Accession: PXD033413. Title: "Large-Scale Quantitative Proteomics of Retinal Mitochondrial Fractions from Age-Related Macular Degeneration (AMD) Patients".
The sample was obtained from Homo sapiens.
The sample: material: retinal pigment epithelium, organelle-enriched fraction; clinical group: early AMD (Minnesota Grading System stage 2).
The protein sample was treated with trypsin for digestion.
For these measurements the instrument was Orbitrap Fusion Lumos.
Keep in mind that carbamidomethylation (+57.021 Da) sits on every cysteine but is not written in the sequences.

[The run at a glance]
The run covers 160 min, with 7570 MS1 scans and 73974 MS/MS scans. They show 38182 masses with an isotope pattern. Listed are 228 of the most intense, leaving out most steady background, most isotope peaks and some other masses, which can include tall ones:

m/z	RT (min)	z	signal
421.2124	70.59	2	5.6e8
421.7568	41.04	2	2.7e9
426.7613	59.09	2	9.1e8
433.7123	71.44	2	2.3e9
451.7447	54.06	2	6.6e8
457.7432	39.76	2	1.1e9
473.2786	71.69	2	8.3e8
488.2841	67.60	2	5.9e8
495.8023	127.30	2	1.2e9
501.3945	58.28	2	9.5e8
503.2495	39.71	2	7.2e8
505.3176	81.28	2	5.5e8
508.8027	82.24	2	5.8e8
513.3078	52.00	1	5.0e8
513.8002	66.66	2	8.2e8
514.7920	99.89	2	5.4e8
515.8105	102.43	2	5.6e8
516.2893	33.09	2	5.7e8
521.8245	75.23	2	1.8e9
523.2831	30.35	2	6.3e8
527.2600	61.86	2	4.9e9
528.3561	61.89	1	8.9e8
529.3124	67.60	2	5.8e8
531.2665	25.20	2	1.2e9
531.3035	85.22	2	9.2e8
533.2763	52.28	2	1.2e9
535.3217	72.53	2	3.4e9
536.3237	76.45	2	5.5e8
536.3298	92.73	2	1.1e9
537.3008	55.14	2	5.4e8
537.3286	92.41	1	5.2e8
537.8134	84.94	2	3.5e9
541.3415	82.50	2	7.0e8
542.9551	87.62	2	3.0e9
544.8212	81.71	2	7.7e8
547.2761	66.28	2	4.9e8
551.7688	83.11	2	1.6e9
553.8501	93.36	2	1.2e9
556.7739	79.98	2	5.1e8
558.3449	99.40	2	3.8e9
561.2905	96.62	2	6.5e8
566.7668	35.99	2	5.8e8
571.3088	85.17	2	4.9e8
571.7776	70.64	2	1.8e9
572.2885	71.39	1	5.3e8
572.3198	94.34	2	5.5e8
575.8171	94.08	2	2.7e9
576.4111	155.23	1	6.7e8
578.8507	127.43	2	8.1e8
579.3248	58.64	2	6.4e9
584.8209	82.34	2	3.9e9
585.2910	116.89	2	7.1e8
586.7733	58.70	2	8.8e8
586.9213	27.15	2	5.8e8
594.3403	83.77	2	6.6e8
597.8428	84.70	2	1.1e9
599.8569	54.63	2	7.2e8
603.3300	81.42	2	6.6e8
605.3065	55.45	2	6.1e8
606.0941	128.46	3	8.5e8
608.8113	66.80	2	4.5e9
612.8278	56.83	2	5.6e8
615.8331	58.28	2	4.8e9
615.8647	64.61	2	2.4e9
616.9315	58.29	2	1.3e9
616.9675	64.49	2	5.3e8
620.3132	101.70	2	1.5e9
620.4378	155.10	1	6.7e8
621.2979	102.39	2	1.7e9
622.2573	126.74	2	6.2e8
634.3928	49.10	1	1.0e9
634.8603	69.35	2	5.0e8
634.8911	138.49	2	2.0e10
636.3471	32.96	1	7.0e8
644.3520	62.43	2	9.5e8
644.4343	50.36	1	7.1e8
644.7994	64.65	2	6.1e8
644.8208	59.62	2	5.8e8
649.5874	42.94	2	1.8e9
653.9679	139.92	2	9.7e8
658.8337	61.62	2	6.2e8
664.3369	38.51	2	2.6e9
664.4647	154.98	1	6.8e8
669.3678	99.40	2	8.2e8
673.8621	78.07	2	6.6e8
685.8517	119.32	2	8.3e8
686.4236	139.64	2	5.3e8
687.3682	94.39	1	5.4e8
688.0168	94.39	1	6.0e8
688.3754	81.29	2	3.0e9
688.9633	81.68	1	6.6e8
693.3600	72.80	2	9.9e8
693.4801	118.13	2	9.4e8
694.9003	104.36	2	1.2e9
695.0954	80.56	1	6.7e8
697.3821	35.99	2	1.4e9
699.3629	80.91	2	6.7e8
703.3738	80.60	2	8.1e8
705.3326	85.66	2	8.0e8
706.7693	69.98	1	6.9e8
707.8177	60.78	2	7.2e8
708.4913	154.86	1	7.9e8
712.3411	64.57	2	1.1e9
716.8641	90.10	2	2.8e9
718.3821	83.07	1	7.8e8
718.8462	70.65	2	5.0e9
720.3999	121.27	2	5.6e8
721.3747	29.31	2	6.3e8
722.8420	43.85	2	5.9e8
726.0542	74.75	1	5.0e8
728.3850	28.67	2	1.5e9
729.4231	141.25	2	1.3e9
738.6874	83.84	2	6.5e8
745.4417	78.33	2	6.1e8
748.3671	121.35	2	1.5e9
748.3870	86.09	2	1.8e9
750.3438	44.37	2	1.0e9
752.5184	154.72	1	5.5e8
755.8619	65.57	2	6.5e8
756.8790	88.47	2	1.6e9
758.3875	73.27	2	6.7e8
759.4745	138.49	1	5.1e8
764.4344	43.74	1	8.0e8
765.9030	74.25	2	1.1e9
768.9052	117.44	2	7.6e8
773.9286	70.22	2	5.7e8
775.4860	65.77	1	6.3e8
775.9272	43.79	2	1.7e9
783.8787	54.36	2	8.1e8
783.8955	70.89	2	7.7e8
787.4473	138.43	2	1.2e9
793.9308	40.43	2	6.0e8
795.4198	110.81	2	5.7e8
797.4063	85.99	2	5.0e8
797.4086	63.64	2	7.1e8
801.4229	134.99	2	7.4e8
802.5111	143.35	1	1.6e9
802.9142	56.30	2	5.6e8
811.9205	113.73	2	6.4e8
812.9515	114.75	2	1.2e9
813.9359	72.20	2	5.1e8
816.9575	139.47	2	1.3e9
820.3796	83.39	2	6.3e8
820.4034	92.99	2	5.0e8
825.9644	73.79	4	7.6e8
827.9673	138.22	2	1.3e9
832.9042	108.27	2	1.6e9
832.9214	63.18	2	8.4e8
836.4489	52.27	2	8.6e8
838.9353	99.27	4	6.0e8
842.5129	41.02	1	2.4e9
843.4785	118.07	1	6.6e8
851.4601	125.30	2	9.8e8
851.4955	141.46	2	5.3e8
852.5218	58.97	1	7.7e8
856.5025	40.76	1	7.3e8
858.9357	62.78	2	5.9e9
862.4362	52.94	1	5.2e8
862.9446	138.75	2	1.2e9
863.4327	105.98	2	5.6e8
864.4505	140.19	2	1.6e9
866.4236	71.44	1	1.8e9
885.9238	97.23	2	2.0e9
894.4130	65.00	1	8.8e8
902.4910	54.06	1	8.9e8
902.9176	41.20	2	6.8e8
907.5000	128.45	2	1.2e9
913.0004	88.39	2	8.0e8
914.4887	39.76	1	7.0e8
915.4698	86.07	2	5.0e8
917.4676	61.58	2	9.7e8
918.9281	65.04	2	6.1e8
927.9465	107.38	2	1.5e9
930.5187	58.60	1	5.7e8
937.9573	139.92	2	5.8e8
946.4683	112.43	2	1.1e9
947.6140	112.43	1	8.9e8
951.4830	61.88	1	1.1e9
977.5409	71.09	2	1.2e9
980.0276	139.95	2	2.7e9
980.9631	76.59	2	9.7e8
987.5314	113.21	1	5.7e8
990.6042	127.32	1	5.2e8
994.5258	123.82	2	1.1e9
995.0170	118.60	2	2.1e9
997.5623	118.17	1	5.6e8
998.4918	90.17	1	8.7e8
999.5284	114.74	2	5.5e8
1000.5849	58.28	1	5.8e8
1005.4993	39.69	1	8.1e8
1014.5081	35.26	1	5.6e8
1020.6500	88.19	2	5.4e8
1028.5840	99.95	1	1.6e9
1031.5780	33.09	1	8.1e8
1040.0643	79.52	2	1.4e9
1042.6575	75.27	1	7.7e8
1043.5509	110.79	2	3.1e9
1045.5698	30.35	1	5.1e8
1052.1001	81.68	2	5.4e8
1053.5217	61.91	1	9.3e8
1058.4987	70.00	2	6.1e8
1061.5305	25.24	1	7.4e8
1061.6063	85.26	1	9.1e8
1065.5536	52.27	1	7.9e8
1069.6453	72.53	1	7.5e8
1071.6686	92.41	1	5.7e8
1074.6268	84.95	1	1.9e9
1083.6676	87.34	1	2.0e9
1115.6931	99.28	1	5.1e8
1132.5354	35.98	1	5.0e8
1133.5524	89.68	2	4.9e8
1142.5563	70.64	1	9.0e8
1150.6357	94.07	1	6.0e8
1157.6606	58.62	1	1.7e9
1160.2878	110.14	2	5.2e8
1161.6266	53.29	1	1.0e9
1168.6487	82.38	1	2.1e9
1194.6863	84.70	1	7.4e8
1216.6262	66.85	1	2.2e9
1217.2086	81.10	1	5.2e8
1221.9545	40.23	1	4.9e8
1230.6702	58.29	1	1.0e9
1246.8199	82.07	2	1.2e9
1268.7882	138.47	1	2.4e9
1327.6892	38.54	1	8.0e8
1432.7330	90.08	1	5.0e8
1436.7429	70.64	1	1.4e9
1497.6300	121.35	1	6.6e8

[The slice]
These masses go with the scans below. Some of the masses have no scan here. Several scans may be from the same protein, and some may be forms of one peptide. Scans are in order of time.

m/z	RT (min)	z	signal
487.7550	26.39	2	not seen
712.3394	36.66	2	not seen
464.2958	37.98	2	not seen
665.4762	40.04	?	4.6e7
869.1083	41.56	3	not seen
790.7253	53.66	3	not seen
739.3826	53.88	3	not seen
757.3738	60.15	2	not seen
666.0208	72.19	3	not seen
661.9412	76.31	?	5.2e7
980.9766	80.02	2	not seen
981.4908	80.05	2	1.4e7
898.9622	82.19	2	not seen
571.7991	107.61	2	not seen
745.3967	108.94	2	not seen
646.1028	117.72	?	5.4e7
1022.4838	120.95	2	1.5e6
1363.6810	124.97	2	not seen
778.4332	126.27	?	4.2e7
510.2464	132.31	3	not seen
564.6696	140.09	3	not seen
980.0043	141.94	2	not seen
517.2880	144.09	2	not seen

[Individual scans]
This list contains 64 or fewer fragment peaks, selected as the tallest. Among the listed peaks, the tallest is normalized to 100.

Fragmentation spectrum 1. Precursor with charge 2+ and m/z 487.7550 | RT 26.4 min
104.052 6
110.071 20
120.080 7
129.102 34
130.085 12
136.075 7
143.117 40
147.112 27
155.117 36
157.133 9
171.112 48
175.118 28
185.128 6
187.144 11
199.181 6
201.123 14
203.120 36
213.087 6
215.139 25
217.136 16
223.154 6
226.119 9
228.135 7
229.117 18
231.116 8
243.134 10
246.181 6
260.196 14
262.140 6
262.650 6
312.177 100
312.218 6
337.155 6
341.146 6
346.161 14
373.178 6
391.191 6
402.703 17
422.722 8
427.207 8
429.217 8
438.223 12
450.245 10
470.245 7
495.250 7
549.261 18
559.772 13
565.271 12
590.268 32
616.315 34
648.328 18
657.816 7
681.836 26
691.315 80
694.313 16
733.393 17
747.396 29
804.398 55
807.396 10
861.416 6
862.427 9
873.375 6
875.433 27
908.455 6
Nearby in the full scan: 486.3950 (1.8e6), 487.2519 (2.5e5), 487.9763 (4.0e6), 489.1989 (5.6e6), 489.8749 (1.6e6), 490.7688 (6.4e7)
Annotation:
| m/z | ion |
|---|---|
| 312.18 | y2 |
| 691.32 | y5 |
| 804.40 | y6 |
| 171.11 | b2 |
| 143.12 | a2 |
| 590.27 | y4 |
| 175.12 | y1 |
| 875.43 | y7 |
| 215.14 | int LT |
| 110.07 | imm(H) |
| 402.70 | y6 2+ |
| 346.16 | y5 2+ |
| 438.22 | y7 2+ |
| 187.14 | int LT-CO |
| 157.13 | int AL-CO |
| 429.22 | y7-H2O 2+ |
| 427.21 | y3 |
| 136.08 | imm(Y) |
| 185.13 | int AL |
| 337.16 | y5-H2O 2+ |
First choice: VALTYDHR
Confidence in the match: 99%

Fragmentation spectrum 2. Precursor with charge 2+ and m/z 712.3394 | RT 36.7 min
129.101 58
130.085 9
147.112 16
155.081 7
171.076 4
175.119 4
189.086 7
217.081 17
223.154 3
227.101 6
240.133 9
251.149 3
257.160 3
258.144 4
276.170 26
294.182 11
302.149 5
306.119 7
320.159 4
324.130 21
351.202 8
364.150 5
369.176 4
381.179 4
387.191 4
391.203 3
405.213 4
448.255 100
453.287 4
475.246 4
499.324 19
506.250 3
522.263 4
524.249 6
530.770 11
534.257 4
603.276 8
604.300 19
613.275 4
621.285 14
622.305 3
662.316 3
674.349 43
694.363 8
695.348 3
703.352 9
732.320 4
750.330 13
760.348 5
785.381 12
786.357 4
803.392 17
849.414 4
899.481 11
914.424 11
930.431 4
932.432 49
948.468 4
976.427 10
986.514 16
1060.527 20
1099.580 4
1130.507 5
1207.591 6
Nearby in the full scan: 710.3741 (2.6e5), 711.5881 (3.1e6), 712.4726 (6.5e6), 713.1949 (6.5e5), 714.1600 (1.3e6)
Annotation:
| m/z | ion |
|---|---|
| 448.26 | y4 |
| 129.10 | y1-H2O |
| 932.43 | y8 |
| 674.35 | y6 |
| 276.17 | y2-H2O |
| 1060.53 | y9 |
| 604.30 | y10 2+ |
| 217.08 | b2 |
| 803.39 | y7 |
| 147.11 | y1 |
| 621.29 | b5 |
| 750.33 | b6 |
| 785.38 | y7-H2O |
| 530.77 | y9 2+ |
| 914.42 | y8-H2O |
| 294.18 | y2 |
| 976.43 | b8 |
| 240.13 | int KE-H2O |
| 130.09 | y1-NH3 |
| 351.20 | y3 |
| 603.28 | b5-H2O |
| 189.09 | a2 |
| 155.08 | int PG |
| 1207.59 | y10 |
| 227.10 | int EP |
| 364.15 | b3 |
| 302.15 | int PGF |
| 1130.51 | b10 |
| 258.14 | int KE |
| 786.36 | y7-NH3 |
| 381.18 | int PEPG |
| 732.32 | b6-H2O |
| 522.26 | y9-NH3 2+ |
| 405.21 | int FKE |
| 534.26 | int FKEE |
First choice: TDFKEEPEPGFK
Confidence in the match: 99%

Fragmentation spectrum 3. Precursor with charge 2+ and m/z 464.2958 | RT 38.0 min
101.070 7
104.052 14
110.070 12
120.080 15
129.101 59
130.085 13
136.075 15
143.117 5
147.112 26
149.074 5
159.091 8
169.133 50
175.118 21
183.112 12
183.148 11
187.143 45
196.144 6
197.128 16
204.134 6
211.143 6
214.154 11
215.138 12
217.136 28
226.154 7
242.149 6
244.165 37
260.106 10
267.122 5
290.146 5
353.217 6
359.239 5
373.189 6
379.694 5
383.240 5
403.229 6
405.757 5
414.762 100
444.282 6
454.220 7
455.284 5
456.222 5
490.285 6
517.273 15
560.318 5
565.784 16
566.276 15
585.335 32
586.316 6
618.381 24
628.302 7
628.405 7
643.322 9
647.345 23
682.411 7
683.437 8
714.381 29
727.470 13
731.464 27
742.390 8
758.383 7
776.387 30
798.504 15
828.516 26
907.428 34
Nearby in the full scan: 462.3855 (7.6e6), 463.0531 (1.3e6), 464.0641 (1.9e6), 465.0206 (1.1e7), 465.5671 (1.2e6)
Annotation:
| m/z | ion |
|---|---|
| 414.76 | y8 2+ |
| 129.10 | y1-H2O |
| 147.11 | y1 |
| 828.52 | y8 |
| 727.47 | y7 |
| 130.09 | y1-NH3 |
| 183.11 | b2-H2O |
| 353.22 | b4-H2O |
| 455.28 | parent-H2O 2+ |
| 405.76 | y8-H2O 2+ |
First choice: VTGLTVPLK
Confidence in the match: 85%
Next best: VTGLTVLPK (confidence 5%)
Probable co-eluting peptide: LMQLMESEQKR/3 at m/z 464.90, with y1 175.12, b3 373.19, y4 560.32, y5 647.35, y6 776.39, y7 907.43

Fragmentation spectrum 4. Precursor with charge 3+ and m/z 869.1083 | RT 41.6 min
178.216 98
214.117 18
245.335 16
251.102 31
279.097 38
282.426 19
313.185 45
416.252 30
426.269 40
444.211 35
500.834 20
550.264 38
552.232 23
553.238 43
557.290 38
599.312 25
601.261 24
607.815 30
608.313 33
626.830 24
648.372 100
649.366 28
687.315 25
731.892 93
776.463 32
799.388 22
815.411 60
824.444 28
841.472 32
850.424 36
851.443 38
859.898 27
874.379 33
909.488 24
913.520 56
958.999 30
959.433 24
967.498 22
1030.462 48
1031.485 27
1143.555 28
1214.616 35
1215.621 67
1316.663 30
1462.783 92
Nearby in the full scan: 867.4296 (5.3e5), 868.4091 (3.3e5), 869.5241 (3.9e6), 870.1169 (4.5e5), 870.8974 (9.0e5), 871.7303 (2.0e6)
Annotation:
| m/z | ion |
|---|---|
| 648.37 | y5 |
| 731.89 | y12 2+ |
| 1462.78 | y12 |
| 913.52 | y7 |
| 1030.46 | b10 |
| 550.26 | int PLSHD |
| 776.46 | y6 |
| 1143.56 | b11 |
| 626.83 | y10 2+ |
| 909.49 | y16 2+ |
| 959.43 | b9 |
First choice: GVLCDKDGNAIPLSHDHKPYQLK
Confidence in the match: 90%

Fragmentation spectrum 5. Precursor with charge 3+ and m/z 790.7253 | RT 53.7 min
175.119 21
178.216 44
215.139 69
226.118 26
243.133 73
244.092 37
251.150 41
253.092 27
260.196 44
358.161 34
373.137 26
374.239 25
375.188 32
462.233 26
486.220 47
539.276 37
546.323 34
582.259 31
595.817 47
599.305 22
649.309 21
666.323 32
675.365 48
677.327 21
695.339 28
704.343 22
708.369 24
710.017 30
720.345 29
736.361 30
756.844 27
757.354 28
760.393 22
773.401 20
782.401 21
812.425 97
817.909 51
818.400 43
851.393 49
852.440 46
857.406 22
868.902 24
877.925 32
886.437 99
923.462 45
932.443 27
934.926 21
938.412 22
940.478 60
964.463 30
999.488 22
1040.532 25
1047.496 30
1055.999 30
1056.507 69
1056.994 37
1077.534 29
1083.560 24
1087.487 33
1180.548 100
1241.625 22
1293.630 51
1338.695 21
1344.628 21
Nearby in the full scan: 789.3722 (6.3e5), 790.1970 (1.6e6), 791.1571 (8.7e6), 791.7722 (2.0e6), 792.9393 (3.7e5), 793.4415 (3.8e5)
Annotation:
| m/z | ion |
|---|---|
| 1180.55 | b10 |
| 886.44 | y15 2+ |
| 812.43 | y7 |
| 243.13 | b2 |
| 215.14 | a2 |
| 1056.51 | b18 2+ isotope |
| 940.48 | y8 |
| 1293.63 | b11 |
| 817.91 | y14 2+ |
| 851.39 | b7 |
| 675.37 | y6 |
| 595.82 | y10 2+ |
| 486.22 | b4 |
| 923.46 | y8-NH3 |
| 260.20 | y2 |
| 251.15 | int LH |
| 539.28 | y9 2+ |
| 244.09 | int DQ |
| 546.32 | y5 |
| 358.16 | b3 |
| 877.93 | y15-NH3 2+ |
| 582.26 | b10-NH3 2+ |
| 736.36 | b6 |
| 964.46 | b8 |
| 1056.00 | b18 2+ |
| 710.02 | y18 3+ |
| 1077.53 | y9 |
| 695.34 | y12-NH3 2+ |
| 253.09 | int HD |
| 373.14 | int EDQ |
| 462.23 | y8-NH3 2+ |
| 374.24 | y3 |
| 708.37 | a6 |
| 760.39 | y13 2+ |
| 599.31 | b5 |
First choice: LEDQLHDLTDLHQHETANLK
Confidence in the match: 99%
Probable co-eluting peptide: AKLDNLDEEWATEHACQVSR/3 at m/z 791.37, with y1 175.12, y5 649.31, y6 720.35, y7 857.41, y9 1087.49

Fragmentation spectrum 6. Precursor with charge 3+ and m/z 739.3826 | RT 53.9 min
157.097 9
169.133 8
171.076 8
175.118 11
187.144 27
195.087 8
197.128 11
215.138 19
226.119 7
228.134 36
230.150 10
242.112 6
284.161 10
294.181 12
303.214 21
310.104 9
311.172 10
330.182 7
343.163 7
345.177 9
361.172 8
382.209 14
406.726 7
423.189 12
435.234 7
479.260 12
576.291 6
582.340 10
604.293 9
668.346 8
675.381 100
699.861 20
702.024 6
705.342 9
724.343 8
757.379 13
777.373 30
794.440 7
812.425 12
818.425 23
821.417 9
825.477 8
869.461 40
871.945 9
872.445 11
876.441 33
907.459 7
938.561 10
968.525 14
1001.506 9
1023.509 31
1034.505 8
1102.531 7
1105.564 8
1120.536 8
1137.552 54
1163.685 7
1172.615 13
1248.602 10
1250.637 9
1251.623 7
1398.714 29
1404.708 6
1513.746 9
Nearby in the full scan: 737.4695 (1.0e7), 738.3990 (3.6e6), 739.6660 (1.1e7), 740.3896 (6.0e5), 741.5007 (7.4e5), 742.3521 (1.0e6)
Annotation:
| m/z | ion |
|---|---|
| 675.38 | y6 |
| 869.46 | y8 |
| 1398.71 | y13 |
| 187.14 | a2 |
| 818.43 | b8 |
| 699.86 | y13 2+ |
| 215.14 | b2 |
| 968.53 | y9 |
| 382.21 | int PVNA |
| 757.38 | y14 2+ |
| 1172.62 | y11 |
| 294.18 | y2 |
| 479.26 | y4 |
| 872.45 | y16 2+ isotope |
| 197.13 | b2-H2O |
| 311.17 | int PVN |
| 284.16 | b3-H2O |
| 1248.60 | b12 |
| 230.15 | int TK |
| 871.95 | y16 2+ |
| 345.18 | int TKD |
| 1001.51 | y19 2+ |
| 1513.75 | y14 |
| 157.10 | int VG |
| 821.42 | y15 2+ |
| 361.17 | int TSTA |
| 195.09 | int GH |
| 435.23 | y8 2+ |
| 907.46 | y17 2+ |
| 406.73 | y7 2+ |
| 1404.71 | b14 |
First choice: LTSTATKDPEGFVGHPVNAFK
Confidence in the match: 99%

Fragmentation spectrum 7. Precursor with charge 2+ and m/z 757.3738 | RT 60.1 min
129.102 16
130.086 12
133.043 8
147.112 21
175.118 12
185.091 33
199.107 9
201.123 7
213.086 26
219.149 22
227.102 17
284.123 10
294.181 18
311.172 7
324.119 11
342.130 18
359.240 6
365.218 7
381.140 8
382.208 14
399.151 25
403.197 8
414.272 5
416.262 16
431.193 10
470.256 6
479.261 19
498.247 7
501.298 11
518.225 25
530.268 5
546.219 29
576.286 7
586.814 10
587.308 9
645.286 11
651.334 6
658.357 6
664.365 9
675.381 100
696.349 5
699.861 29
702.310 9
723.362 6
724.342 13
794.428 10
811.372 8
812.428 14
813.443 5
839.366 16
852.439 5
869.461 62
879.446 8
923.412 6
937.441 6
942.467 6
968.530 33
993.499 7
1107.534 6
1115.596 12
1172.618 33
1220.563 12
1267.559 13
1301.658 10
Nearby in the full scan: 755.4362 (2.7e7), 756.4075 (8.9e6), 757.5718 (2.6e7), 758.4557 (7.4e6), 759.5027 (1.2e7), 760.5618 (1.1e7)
Relative to scan 6, the neutral mass is about 702.39 Da lighter. Recurring here: that scan's y2, y4, y6, y8, y9, y11 and y13 2+. Shifted by that mass: scan 6's b12 to 546.22 (b5 here), b14 to 702.31 (b7 here).
Annotation:
| m/z | ion |
|---|---|
| 675.38 | y6 |
| 869.46 | y8 |
| 1172.62 | y11 |
| 968.53 | y9 |
| 185.09 | a2 |
| 699.86 | y13 2+ |
| 546.22 | b5 |
| 213.09 | b2 |
| 518.23 | a5 |
| 399.15 | b4 |
| 147.11 | y1 |
| 479.26 | y4 |
| 294.18 | y2 |
| 342.13 | b3 |
| 227.10 | int PE |
| 839.37 | b8 |
| 129.10 | y1-H2O |
| 382.21 | int PVNA |
| 1115.60 | y10 |
| 1220.56 | b12 |
| 130.09 | y1-NH3 |
| 324.12 | b3-H2O |
| 645.29 | b6 |
| 1301.66 | y12 |
| 586.81 | y11 2+ |
| 284.12 | int PEG |
| 431.19 | int PEGF |
| 199.11 | int PE-CO |
| 702.31 | b7 |
| 381.14 | b4-H2O |
| 811.37 | a8 |
| 365.22 | y3 |
| 311.17 | int PVN |
| 658.36 | y6-NH3 |
| 651.33 | y12 2+ |
| 852.44 | y8-NH3 |
First choice: DPEGFVGHPVNAFK
Confidence in the match: 99%

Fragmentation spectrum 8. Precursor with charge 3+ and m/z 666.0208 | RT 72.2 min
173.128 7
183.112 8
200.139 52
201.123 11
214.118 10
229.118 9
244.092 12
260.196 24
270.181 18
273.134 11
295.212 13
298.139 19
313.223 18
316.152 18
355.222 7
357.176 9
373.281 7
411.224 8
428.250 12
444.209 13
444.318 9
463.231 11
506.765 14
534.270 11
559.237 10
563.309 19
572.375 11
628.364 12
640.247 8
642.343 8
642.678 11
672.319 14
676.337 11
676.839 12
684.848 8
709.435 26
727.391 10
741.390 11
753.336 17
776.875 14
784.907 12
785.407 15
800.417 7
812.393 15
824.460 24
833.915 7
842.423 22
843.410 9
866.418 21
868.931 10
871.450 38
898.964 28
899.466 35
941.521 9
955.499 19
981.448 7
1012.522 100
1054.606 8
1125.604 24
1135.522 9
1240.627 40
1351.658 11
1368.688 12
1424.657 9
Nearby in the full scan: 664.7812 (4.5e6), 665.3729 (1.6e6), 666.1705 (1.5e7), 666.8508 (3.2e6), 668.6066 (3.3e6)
Annotation:
| m/z | ion |
|---|---|
| 1012.52 | y9 |
| 200.14 | b2 |
| 1240.63 | y11 |
| 871.45 | b8 |
| 899.47 | y16 2+ isotope |
| 898.96 | y16 2+ |
| 709.44 | y6 |
| 260.20 | y2 |
| 824.46 | y7 |
| 1125.60 | y10 |
| 842.42 | y15 2+ |
| 298.14 | int LDS-H2O |
| 955.50 | y8 |
| 563.31 | y10 2+ |
| 313.22 | b3 |
| 316.15 | int LDS |
| 812.39 | b15 2+ |
| 785.41 | y14 2+ isotope |
| 776.88 | b14 2+ |
| 506.77 | y9 2+ |
| 295.21 | b3-H2O |
| 444.21 | int DSLQ |
| 628.36 | b6 |
| 784.91 | y14 2+ |
| 428.25 | b4 |
| 1368.69 | y12 |
| 244.09 | int QD |
| 676.84 | y12-NH3 2+ isotope |
| 642.68 | y17 3+ isotope |
| 1351.66 | y12-NH3 |
| 676.34 | y12-NH3 2+ |
| 741.39 | y13 2+ |
| 201.12 | int SL |
| 572.38 | y5 |
| 868.93 | b16 2+ |
| 444.32 | y4 |
| 357.18 | int LQD |
| 229.12 | int LD |
| 684.85 | y12 2+ |
| 183.11 | b2-NH3 |
| 642.34 | y17 3+ |
| 411.22 | b4-NH3 |
| 173.13 | int SL-CO |
| 355.22 | y6 2+ |
| 373.28 | y3 |
| 833.92 | y15-NH3 2+ |
First choice: AKLDSLQDIGMDHQALLK
Confidence in the match: 99%

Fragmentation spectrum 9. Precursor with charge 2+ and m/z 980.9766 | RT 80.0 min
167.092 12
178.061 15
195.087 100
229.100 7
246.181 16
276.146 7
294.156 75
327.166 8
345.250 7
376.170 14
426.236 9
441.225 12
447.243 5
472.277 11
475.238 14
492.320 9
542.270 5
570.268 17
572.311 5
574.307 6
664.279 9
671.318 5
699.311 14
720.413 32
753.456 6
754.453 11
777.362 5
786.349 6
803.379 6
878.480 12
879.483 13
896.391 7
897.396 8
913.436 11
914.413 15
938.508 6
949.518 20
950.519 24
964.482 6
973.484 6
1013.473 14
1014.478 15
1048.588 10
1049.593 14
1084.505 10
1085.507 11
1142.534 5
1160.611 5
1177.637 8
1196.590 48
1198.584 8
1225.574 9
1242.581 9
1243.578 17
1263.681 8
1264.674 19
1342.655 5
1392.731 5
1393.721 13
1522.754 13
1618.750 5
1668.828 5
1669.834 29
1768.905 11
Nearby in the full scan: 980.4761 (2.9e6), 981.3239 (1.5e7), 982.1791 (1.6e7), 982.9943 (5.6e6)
Annotation: -
First choice: unknown

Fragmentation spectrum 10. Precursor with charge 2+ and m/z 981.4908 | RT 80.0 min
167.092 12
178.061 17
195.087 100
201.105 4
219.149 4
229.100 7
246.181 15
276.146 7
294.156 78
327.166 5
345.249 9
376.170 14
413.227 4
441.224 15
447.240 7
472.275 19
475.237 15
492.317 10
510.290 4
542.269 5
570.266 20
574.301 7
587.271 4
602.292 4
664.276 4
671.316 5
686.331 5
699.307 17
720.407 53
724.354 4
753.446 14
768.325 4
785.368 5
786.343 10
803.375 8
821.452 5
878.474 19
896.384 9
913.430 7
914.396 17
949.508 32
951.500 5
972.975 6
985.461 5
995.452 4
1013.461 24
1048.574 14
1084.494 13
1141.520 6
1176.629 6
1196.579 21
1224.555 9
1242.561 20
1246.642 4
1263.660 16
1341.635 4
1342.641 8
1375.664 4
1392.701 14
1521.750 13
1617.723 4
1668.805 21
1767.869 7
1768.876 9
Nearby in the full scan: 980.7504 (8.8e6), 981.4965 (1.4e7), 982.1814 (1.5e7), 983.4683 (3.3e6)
Annotation:
| m/z | ion |
|---|---|
| 195.09 | b2 |
| 294.16 | b3 |
| 720.41 | y6 |
| 949.51 | y9 |
| 1013.46 | b9 |
| 1668.81 | y15 |
| 570.27 | b5 |
| 1242.56 | b12 |
| 878.47 | y8 |
| 914.40 | b8 |
| 699.31 | b6 |
| 1263.66 | y12 |
| 246.18 | y2 |
| 475.24 | int PMFV |
| 441.22 | b4 |
| 1048.57 | y10 |
| 1392.70 | y13 |
| 1084.49 | b10 |
| 1521.75 | y14 |
| 167.09 | a2 |
| 786.34 | b7 |
| 492.32 | y4 |
| 896.38 | b8-H2O |
| 345.25 | y3 |
| 1768.88 | y16 isotope |
| 1224.56 | b12-H2O |
| 229.10 | int PM |
| 276.15 | b3-H2O |
| 574.30 | int PMFVV |
| 1767.87 | y16 |
| 1141.52 | b11 |
| 972.98 | parent-NH3 2+ |
| 1176.63 | y11 |
| 542.27 | a5 |
| 821.45 | y7 |
| 985.46 | a9 |
| 327.17 | int AGTP |
| 768.33 | b7-H2O |
| 413.23 | a4 |
| 1617.72 | b15 |
| 995.45 | b9-H2O |
| 1246.64 | y12-NH3 |
| 201.11 | int PM-CO |
| 1375.66 | y13-NH3 |
First choice: GHVFEESQVAGTPMFVVK
Confidence in the match: 99%

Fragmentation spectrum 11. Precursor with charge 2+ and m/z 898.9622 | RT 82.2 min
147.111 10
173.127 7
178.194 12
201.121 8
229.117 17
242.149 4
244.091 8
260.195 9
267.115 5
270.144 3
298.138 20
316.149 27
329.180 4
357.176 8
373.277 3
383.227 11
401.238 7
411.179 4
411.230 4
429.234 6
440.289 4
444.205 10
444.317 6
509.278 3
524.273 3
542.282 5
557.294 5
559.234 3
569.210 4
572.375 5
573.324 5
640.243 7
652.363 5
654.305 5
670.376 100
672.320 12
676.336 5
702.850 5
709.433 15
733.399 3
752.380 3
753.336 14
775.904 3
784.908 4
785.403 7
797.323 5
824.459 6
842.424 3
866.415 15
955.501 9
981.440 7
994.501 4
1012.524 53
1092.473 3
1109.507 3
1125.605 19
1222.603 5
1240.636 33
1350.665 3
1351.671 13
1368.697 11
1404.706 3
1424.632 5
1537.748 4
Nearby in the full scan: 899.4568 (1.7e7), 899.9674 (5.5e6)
Compared with scan 8, the neutral mass is about 199.13 Da lighter. Recurring here: scan 8's y6, y7, y8, y9, y10, y11, y12 and y14 2+. Shifted by that mass: that scan's b4 to 229.12 (b2 here), b6 to 429.23 (b4 here), b8 to 672.32 (b6 here).
Annotation:
| m/z | ion |
|---|---|
| 1012.52 | y9 |
| 1240.64 | y11 |
| 316.15 | b3 |
| 298.14 | b3-H2O |
| 1125.61 | y10 |
| 229.12 | b2 |
| 709.43 | y6 |
| 1351.67 | y12-NH3 |
| 672.32 | b6 |
| 1368.70 | y12 |
| 147.11 | y1 |
| 444.21 | int DSLQ |
| 260.20 | y2 |
| 955.50 | y8 |
| 244.09 | int QD |
| 357.18 | int LQD |
| 201.12 | a2 |
| 401.24 | a4 |
| 785.40 | b7 |
| 444.32 | y4 |
| 429.23 | b4 |
| 824.46 | y7 |
| 1424.63 | b13 |
| 557.29 | b5 |
| 654.31 | b6-H2O |
| 572.38 | y5 |
| 676.34 | y12-NH3 2+ |
| 994.50 | y9-H2O |
| 329.18 | int SLQ |
| 784.91 | y14 2+ |
| 242.15 | int LQ |
| 373.28 | y3 |
| 1350.67 | y12-H2O |
| 842.42 | b8 |
| 775.90 | y14-H2O 2+ |
First choice: LDSLQDIGMDHQALLK
Confidence in the match: 99%

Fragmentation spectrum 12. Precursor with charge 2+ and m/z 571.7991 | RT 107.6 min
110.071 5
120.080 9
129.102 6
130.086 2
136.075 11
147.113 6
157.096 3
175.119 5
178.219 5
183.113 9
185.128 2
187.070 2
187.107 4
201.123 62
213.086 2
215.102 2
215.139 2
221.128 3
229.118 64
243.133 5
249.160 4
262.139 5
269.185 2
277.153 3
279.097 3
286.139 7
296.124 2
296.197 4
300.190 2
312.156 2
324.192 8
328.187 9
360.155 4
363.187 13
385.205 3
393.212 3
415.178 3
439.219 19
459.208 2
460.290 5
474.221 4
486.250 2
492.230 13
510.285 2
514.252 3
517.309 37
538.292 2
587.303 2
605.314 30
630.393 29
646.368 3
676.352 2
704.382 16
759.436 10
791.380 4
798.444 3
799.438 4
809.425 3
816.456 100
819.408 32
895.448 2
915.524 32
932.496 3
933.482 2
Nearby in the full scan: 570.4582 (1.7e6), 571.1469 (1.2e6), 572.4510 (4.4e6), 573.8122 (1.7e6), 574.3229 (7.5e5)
Annotation:
| m/z | ion |
|---|---|
| 819.41 | y7 |
| 605.31 | y5 |
| 439.22 | b4 |
| 704.38 | y6 |
| 363.19 | y3 |
| 492.23 | y4 |
| 183.11 | a2 |
| 324.19 | b3 |
| 129.10 | y1-H2O |
| 147.11 | y1 |
| 262.14 | y2 |
| 296.20 | a3 |
| 474.22 | y4-H2O |
| 932.50 | y8 |
| 538.29 | b5 |
| 587.30 | y5-H2O |
| 459.21 | int LETD |
| 130.09 | y1-NH3 |
First choice: (-17.03)-QVIDVLETDK
Confidence in the match: 99%
Probable co-eluting peptide: DLVGELGTALR/2 at m/z 572.32, with y1 175.12, b2 229.12, b3 328.19, b4 385.21, y4 460.29, b5 514.25, y5 517.31, y6 630.39, y7 759.44, y8 816.46, y9 915.52

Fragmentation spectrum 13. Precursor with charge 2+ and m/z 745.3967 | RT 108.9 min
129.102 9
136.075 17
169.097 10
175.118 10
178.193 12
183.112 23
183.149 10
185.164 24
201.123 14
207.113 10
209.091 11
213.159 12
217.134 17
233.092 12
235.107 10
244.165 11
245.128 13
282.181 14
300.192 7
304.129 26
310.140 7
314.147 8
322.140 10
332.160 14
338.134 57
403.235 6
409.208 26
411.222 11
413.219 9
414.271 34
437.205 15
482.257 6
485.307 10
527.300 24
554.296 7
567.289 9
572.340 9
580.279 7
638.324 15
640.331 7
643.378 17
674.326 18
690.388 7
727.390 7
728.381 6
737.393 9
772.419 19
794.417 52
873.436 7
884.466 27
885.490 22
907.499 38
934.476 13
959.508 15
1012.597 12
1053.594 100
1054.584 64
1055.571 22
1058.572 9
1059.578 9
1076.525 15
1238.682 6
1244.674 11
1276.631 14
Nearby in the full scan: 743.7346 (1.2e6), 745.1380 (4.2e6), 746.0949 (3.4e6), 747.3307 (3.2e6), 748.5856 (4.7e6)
Annotation:
| m/z | ion |
|---|---|
| 1053.59 | y11 |
| 338.13 | b3 |
| 414.27 | y4 |
| 409.21 | a4 |
| 527.30 | y11 2+ |
| 772.42 | y8 |
| 643.38 | y7 |
| 437.21 | b4 |
| 1076.53 | b11 |
| 282.18 | int PAL |
| 209.09 | b2 |
| 411.22 | int PALE |
| 485.31 | y5 |
| 572.34 | y6 |
| 129.10 | y1-H2O |
| 300.19 | y3-NH3 |
| 310.14 | a3 |
| 482.26 | int PALEA |
First choice: (-17.03)-QPEVPALEASAPLGK
Confidence in the match: 99%

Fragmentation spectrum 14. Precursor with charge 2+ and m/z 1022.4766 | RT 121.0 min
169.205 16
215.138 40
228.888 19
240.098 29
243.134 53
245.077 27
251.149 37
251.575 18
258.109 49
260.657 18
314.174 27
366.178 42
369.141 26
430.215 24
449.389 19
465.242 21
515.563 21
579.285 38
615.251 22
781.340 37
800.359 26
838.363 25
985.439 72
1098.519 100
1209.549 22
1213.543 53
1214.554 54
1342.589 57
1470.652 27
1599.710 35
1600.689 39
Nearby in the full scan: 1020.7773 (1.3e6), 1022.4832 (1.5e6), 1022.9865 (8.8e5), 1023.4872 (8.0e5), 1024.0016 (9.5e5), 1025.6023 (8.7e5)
Annotation:
| m/z | ion |
|---|---|
| 1098.52 | b10 |
| 985.44 | b9 |
| 1342.59 | b12 |
| 1214.55 | b11 isotope |
| 1213.54 | b11 |
| 243.13 | int EL |
| 258.11 | int EQ |
| 366.18 | b3 |
| 215.14 | int EL-CO |
| 579.29 | b5 |
| 251.15 | b2 |
| 781.34 | b7 |
| 1599.71 | b14 |
| 240.10 | int EQ-H2O |
| 1470.65 | b13 |
| 245.08 | int DE |
| 314.17 | y3-H2O |
| 800.36 | b14 2+ |
| 838.36 | b8 |
| 465.24 | b4 |
First choice: LHDVNSDGFLDEQELEAL
Confidence in the match: 99%

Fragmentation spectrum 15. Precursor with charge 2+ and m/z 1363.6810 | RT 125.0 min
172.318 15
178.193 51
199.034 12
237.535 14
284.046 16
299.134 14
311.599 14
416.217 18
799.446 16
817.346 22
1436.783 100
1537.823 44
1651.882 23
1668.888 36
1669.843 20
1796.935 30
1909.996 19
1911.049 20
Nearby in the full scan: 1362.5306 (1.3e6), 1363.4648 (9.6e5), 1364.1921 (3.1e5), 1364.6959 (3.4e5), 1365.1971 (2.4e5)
Annotation:
| m/z | ion |
|---|---|
| 1436.78 | y13 |
| 1537.82 | y14 |
| 1668.89 | y15 |
| 1796.94 | y16 |
| 817.35 | b9 |
| 1910.00 | y17 |
| 416.22 | y4 |
| 799.45 | y7 |
First choice: GSGSAGWDVIQMTPQEIAVNLRPGDK
Confidence in the match: 90%

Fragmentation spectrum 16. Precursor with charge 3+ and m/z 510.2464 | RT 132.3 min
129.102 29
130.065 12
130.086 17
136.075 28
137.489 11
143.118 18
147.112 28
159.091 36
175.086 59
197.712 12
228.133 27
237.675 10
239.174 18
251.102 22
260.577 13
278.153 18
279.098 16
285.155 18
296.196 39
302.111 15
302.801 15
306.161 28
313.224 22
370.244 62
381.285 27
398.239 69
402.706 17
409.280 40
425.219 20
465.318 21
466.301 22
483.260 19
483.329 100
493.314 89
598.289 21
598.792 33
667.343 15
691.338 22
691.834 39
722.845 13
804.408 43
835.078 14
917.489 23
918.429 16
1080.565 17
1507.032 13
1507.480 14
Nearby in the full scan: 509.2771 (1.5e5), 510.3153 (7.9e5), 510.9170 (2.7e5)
Annotation:
| m/z | ion |
|---|---|
| 804.41 | y6 |
| 159.09 | imm(W) |
| 129.10 | y1-H2O |
| 136.08 | imm(Y) |
| 306.16 | a2 |
| 147.11 | y1 |
| 917.49 | y7 |
| 691.34 | y10 2+ |
| 598.29 | y9 2+ |
| 425.22 | y3 |
| 278.15 | y2 |
| 130.09 | y1-NH3 |
| 1080.57 | y8 |
| 402.71 | y6 2+ |
| 667.34 | y5 |
First choice: FWDYLHEIFMK
Confidence in the match: 99%

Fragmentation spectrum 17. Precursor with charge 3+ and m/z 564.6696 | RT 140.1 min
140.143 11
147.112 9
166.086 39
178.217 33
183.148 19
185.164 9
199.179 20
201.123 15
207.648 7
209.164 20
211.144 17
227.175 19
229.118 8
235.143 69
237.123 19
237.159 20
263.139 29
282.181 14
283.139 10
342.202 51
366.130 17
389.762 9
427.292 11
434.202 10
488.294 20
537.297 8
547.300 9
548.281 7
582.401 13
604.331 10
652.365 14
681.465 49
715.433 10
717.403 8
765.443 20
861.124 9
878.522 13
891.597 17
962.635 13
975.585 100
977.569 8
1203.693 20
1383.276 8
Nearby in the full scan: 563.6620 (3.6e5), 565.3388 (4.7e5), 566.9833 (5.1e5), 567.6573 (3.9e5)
Annotation:
| m/z | ion |
|---|---|
| 975.59 | y8 |
| 235.14 | a2 |
| 342.20 | int ILD |
| 263.14 | b2 |
| 488.29 | y8 2+ |
| 1203.69 | y10 |
| 765.44 | y6 |
| 652.37 | y5 |
| 878.52 | y7 |
| 604.33 | b5 |
| 715.43 | y12 2+ |
| 147.11 | y1 |
First choice: YVILDIPLLFETKK
Confidence in the match: 99%

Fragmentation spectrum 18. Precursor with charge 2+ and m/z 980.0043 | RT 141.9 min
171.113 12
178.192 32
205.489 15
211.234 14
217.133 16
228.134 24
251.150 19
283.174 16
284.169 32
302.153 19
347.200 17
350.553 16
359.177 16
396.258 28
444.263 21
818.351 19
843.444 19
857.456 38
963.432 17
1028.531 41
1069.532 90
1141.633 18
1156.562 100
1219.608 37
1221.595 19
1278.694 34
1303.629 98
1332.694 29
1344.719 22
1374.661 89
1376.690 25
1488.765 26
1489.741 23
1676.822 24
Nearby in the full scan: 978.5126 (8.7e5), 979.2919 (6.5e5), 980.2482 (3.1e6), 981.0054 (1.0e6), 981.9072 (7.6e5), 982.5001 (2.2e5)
Annotation:
| m/z | ion |
|---|---|
| 1156.56 | y10 |
| 1303.63 | y11 |
| 1069.53 | y9 |
| 1374.66 | y12 |
| 857.46 | y7 |
| 228.13 | int GIG |
| 302.15 | int IGM |
| 347.20 | y3 |
| 359.18 | int GIGM |
| 171.11 | b2 |
First choice: IGIGMLAFSPDSYFLATR
Confidence in the match: 90%

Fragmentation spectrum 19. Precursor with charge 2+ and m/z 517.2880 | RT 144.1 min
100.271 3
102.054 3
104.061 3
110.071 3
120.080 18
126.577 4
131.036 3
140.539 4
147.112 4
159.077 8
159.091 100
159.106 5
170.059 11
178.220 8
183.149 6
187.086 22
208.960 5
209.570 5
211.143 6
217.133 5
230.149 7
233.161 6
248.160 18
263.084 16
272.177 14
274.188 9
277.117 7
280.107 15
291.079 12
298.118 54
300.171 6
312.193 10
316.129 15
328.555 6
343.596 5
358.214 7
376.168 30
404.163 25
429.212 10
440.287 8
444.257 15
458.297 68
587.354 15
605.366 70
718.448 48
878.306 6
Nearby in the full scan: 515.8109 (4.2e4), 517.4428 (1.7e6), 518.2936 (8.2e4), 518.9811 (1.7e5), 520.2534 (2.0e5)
Annotation:
| m/z | ion |
|---|---|
| 159.09 | imm(W) |
| 605.37 | y5 |
| 458.30 | y4 |
| 298.12 | b2-H2O |
| 718.45 | y6 |
| 120.08 | imm(F) |
| 248.16 | y2 |
| 444.26 | y7-NH3 2+ |
| 587.35 | y5-H2O |
| 316.13 | b2 |
| 272.18 | int WL-CO |
| 429.21 | b3 |
| 312.19 | int PLT |
| 440.29 | y4-H2O |
| 358.21 | int LFP |
| 230.15 | y2-H2O |
| 300.17 | int WL |
| 211.14 | int PL |
| 183.15 | int PL-CO |
| 147.11 | y1 |
| 102.05 | a1 |
First choice: (+42.01)-SWLFPLTK
Confidence in the match: 99%

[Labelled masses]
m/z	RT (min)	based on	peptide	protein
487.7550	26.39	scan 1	VALTYDHR	DLST
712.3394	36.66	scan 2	TDFKEEPEPGFK	QARS1
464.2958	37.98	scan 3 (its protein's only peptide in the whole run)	VTGLTVPLK	TTC16 (rests on one peptide)
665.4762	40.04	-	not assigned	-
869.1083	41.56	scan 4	GVLCDKDGNAIPLSHDHKPYQLK	PPM1L
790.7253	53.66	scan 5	LEDQLHDLTDLHQHETANLK	TMCC3
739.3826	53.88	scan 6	LTSTATKDPEGFVGHPVNAFK	P4HA1
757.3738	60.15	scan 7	DPEGFVGHPVNAFK	P4HA1
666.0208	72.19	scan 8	AKLDSLQDIGMDHQALLK	NUCB2
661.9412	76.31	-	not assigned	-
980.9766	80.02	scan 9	not assigned	-
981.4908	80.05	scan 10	GHVFEESQVAGTPMFVVK	EEF2
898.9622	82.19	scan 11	LDSLQDIGMDHQALLK	NUCB2
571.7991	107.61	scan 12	(-17.03)-QVIDVLETDK	NUCB2
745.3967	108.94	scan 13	(-17.03)-QPEVPALEASAPLGK	KIAA1191
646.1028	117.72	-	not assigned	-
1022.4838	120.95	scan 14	LHDVNSDGFLDEQELEAL	NUCB2
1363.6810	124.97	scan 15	GSGSAGWDVIQMTPQEIAVNLRPGDK	ITGB5
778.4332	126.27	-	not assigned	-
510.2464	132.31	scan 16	FWDYLHEIFMK	FUT11
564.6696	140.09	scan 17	YVILDIPLLFETKK	DCAKD
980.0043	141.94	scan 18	IGIGMLAFSPDSYFLATR	WRAP73
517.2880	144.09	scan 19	(+42.01)-SWLFPLTK	VPS37A

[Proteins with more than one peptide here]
- Scans 6 and 7: 2 peptides of Prolyl 4-hydroxylase subunit alpha-1 (P4HA1, P13674). These scans cover residues 66-86 of its 534 residues.
- Scans 8, 11, 12 and 14: 4 peptides of Nucleobindin-2 (NUCB2, P80303). These scans cover residues 60-69, 120-137 and 252-269 of its 420 residues.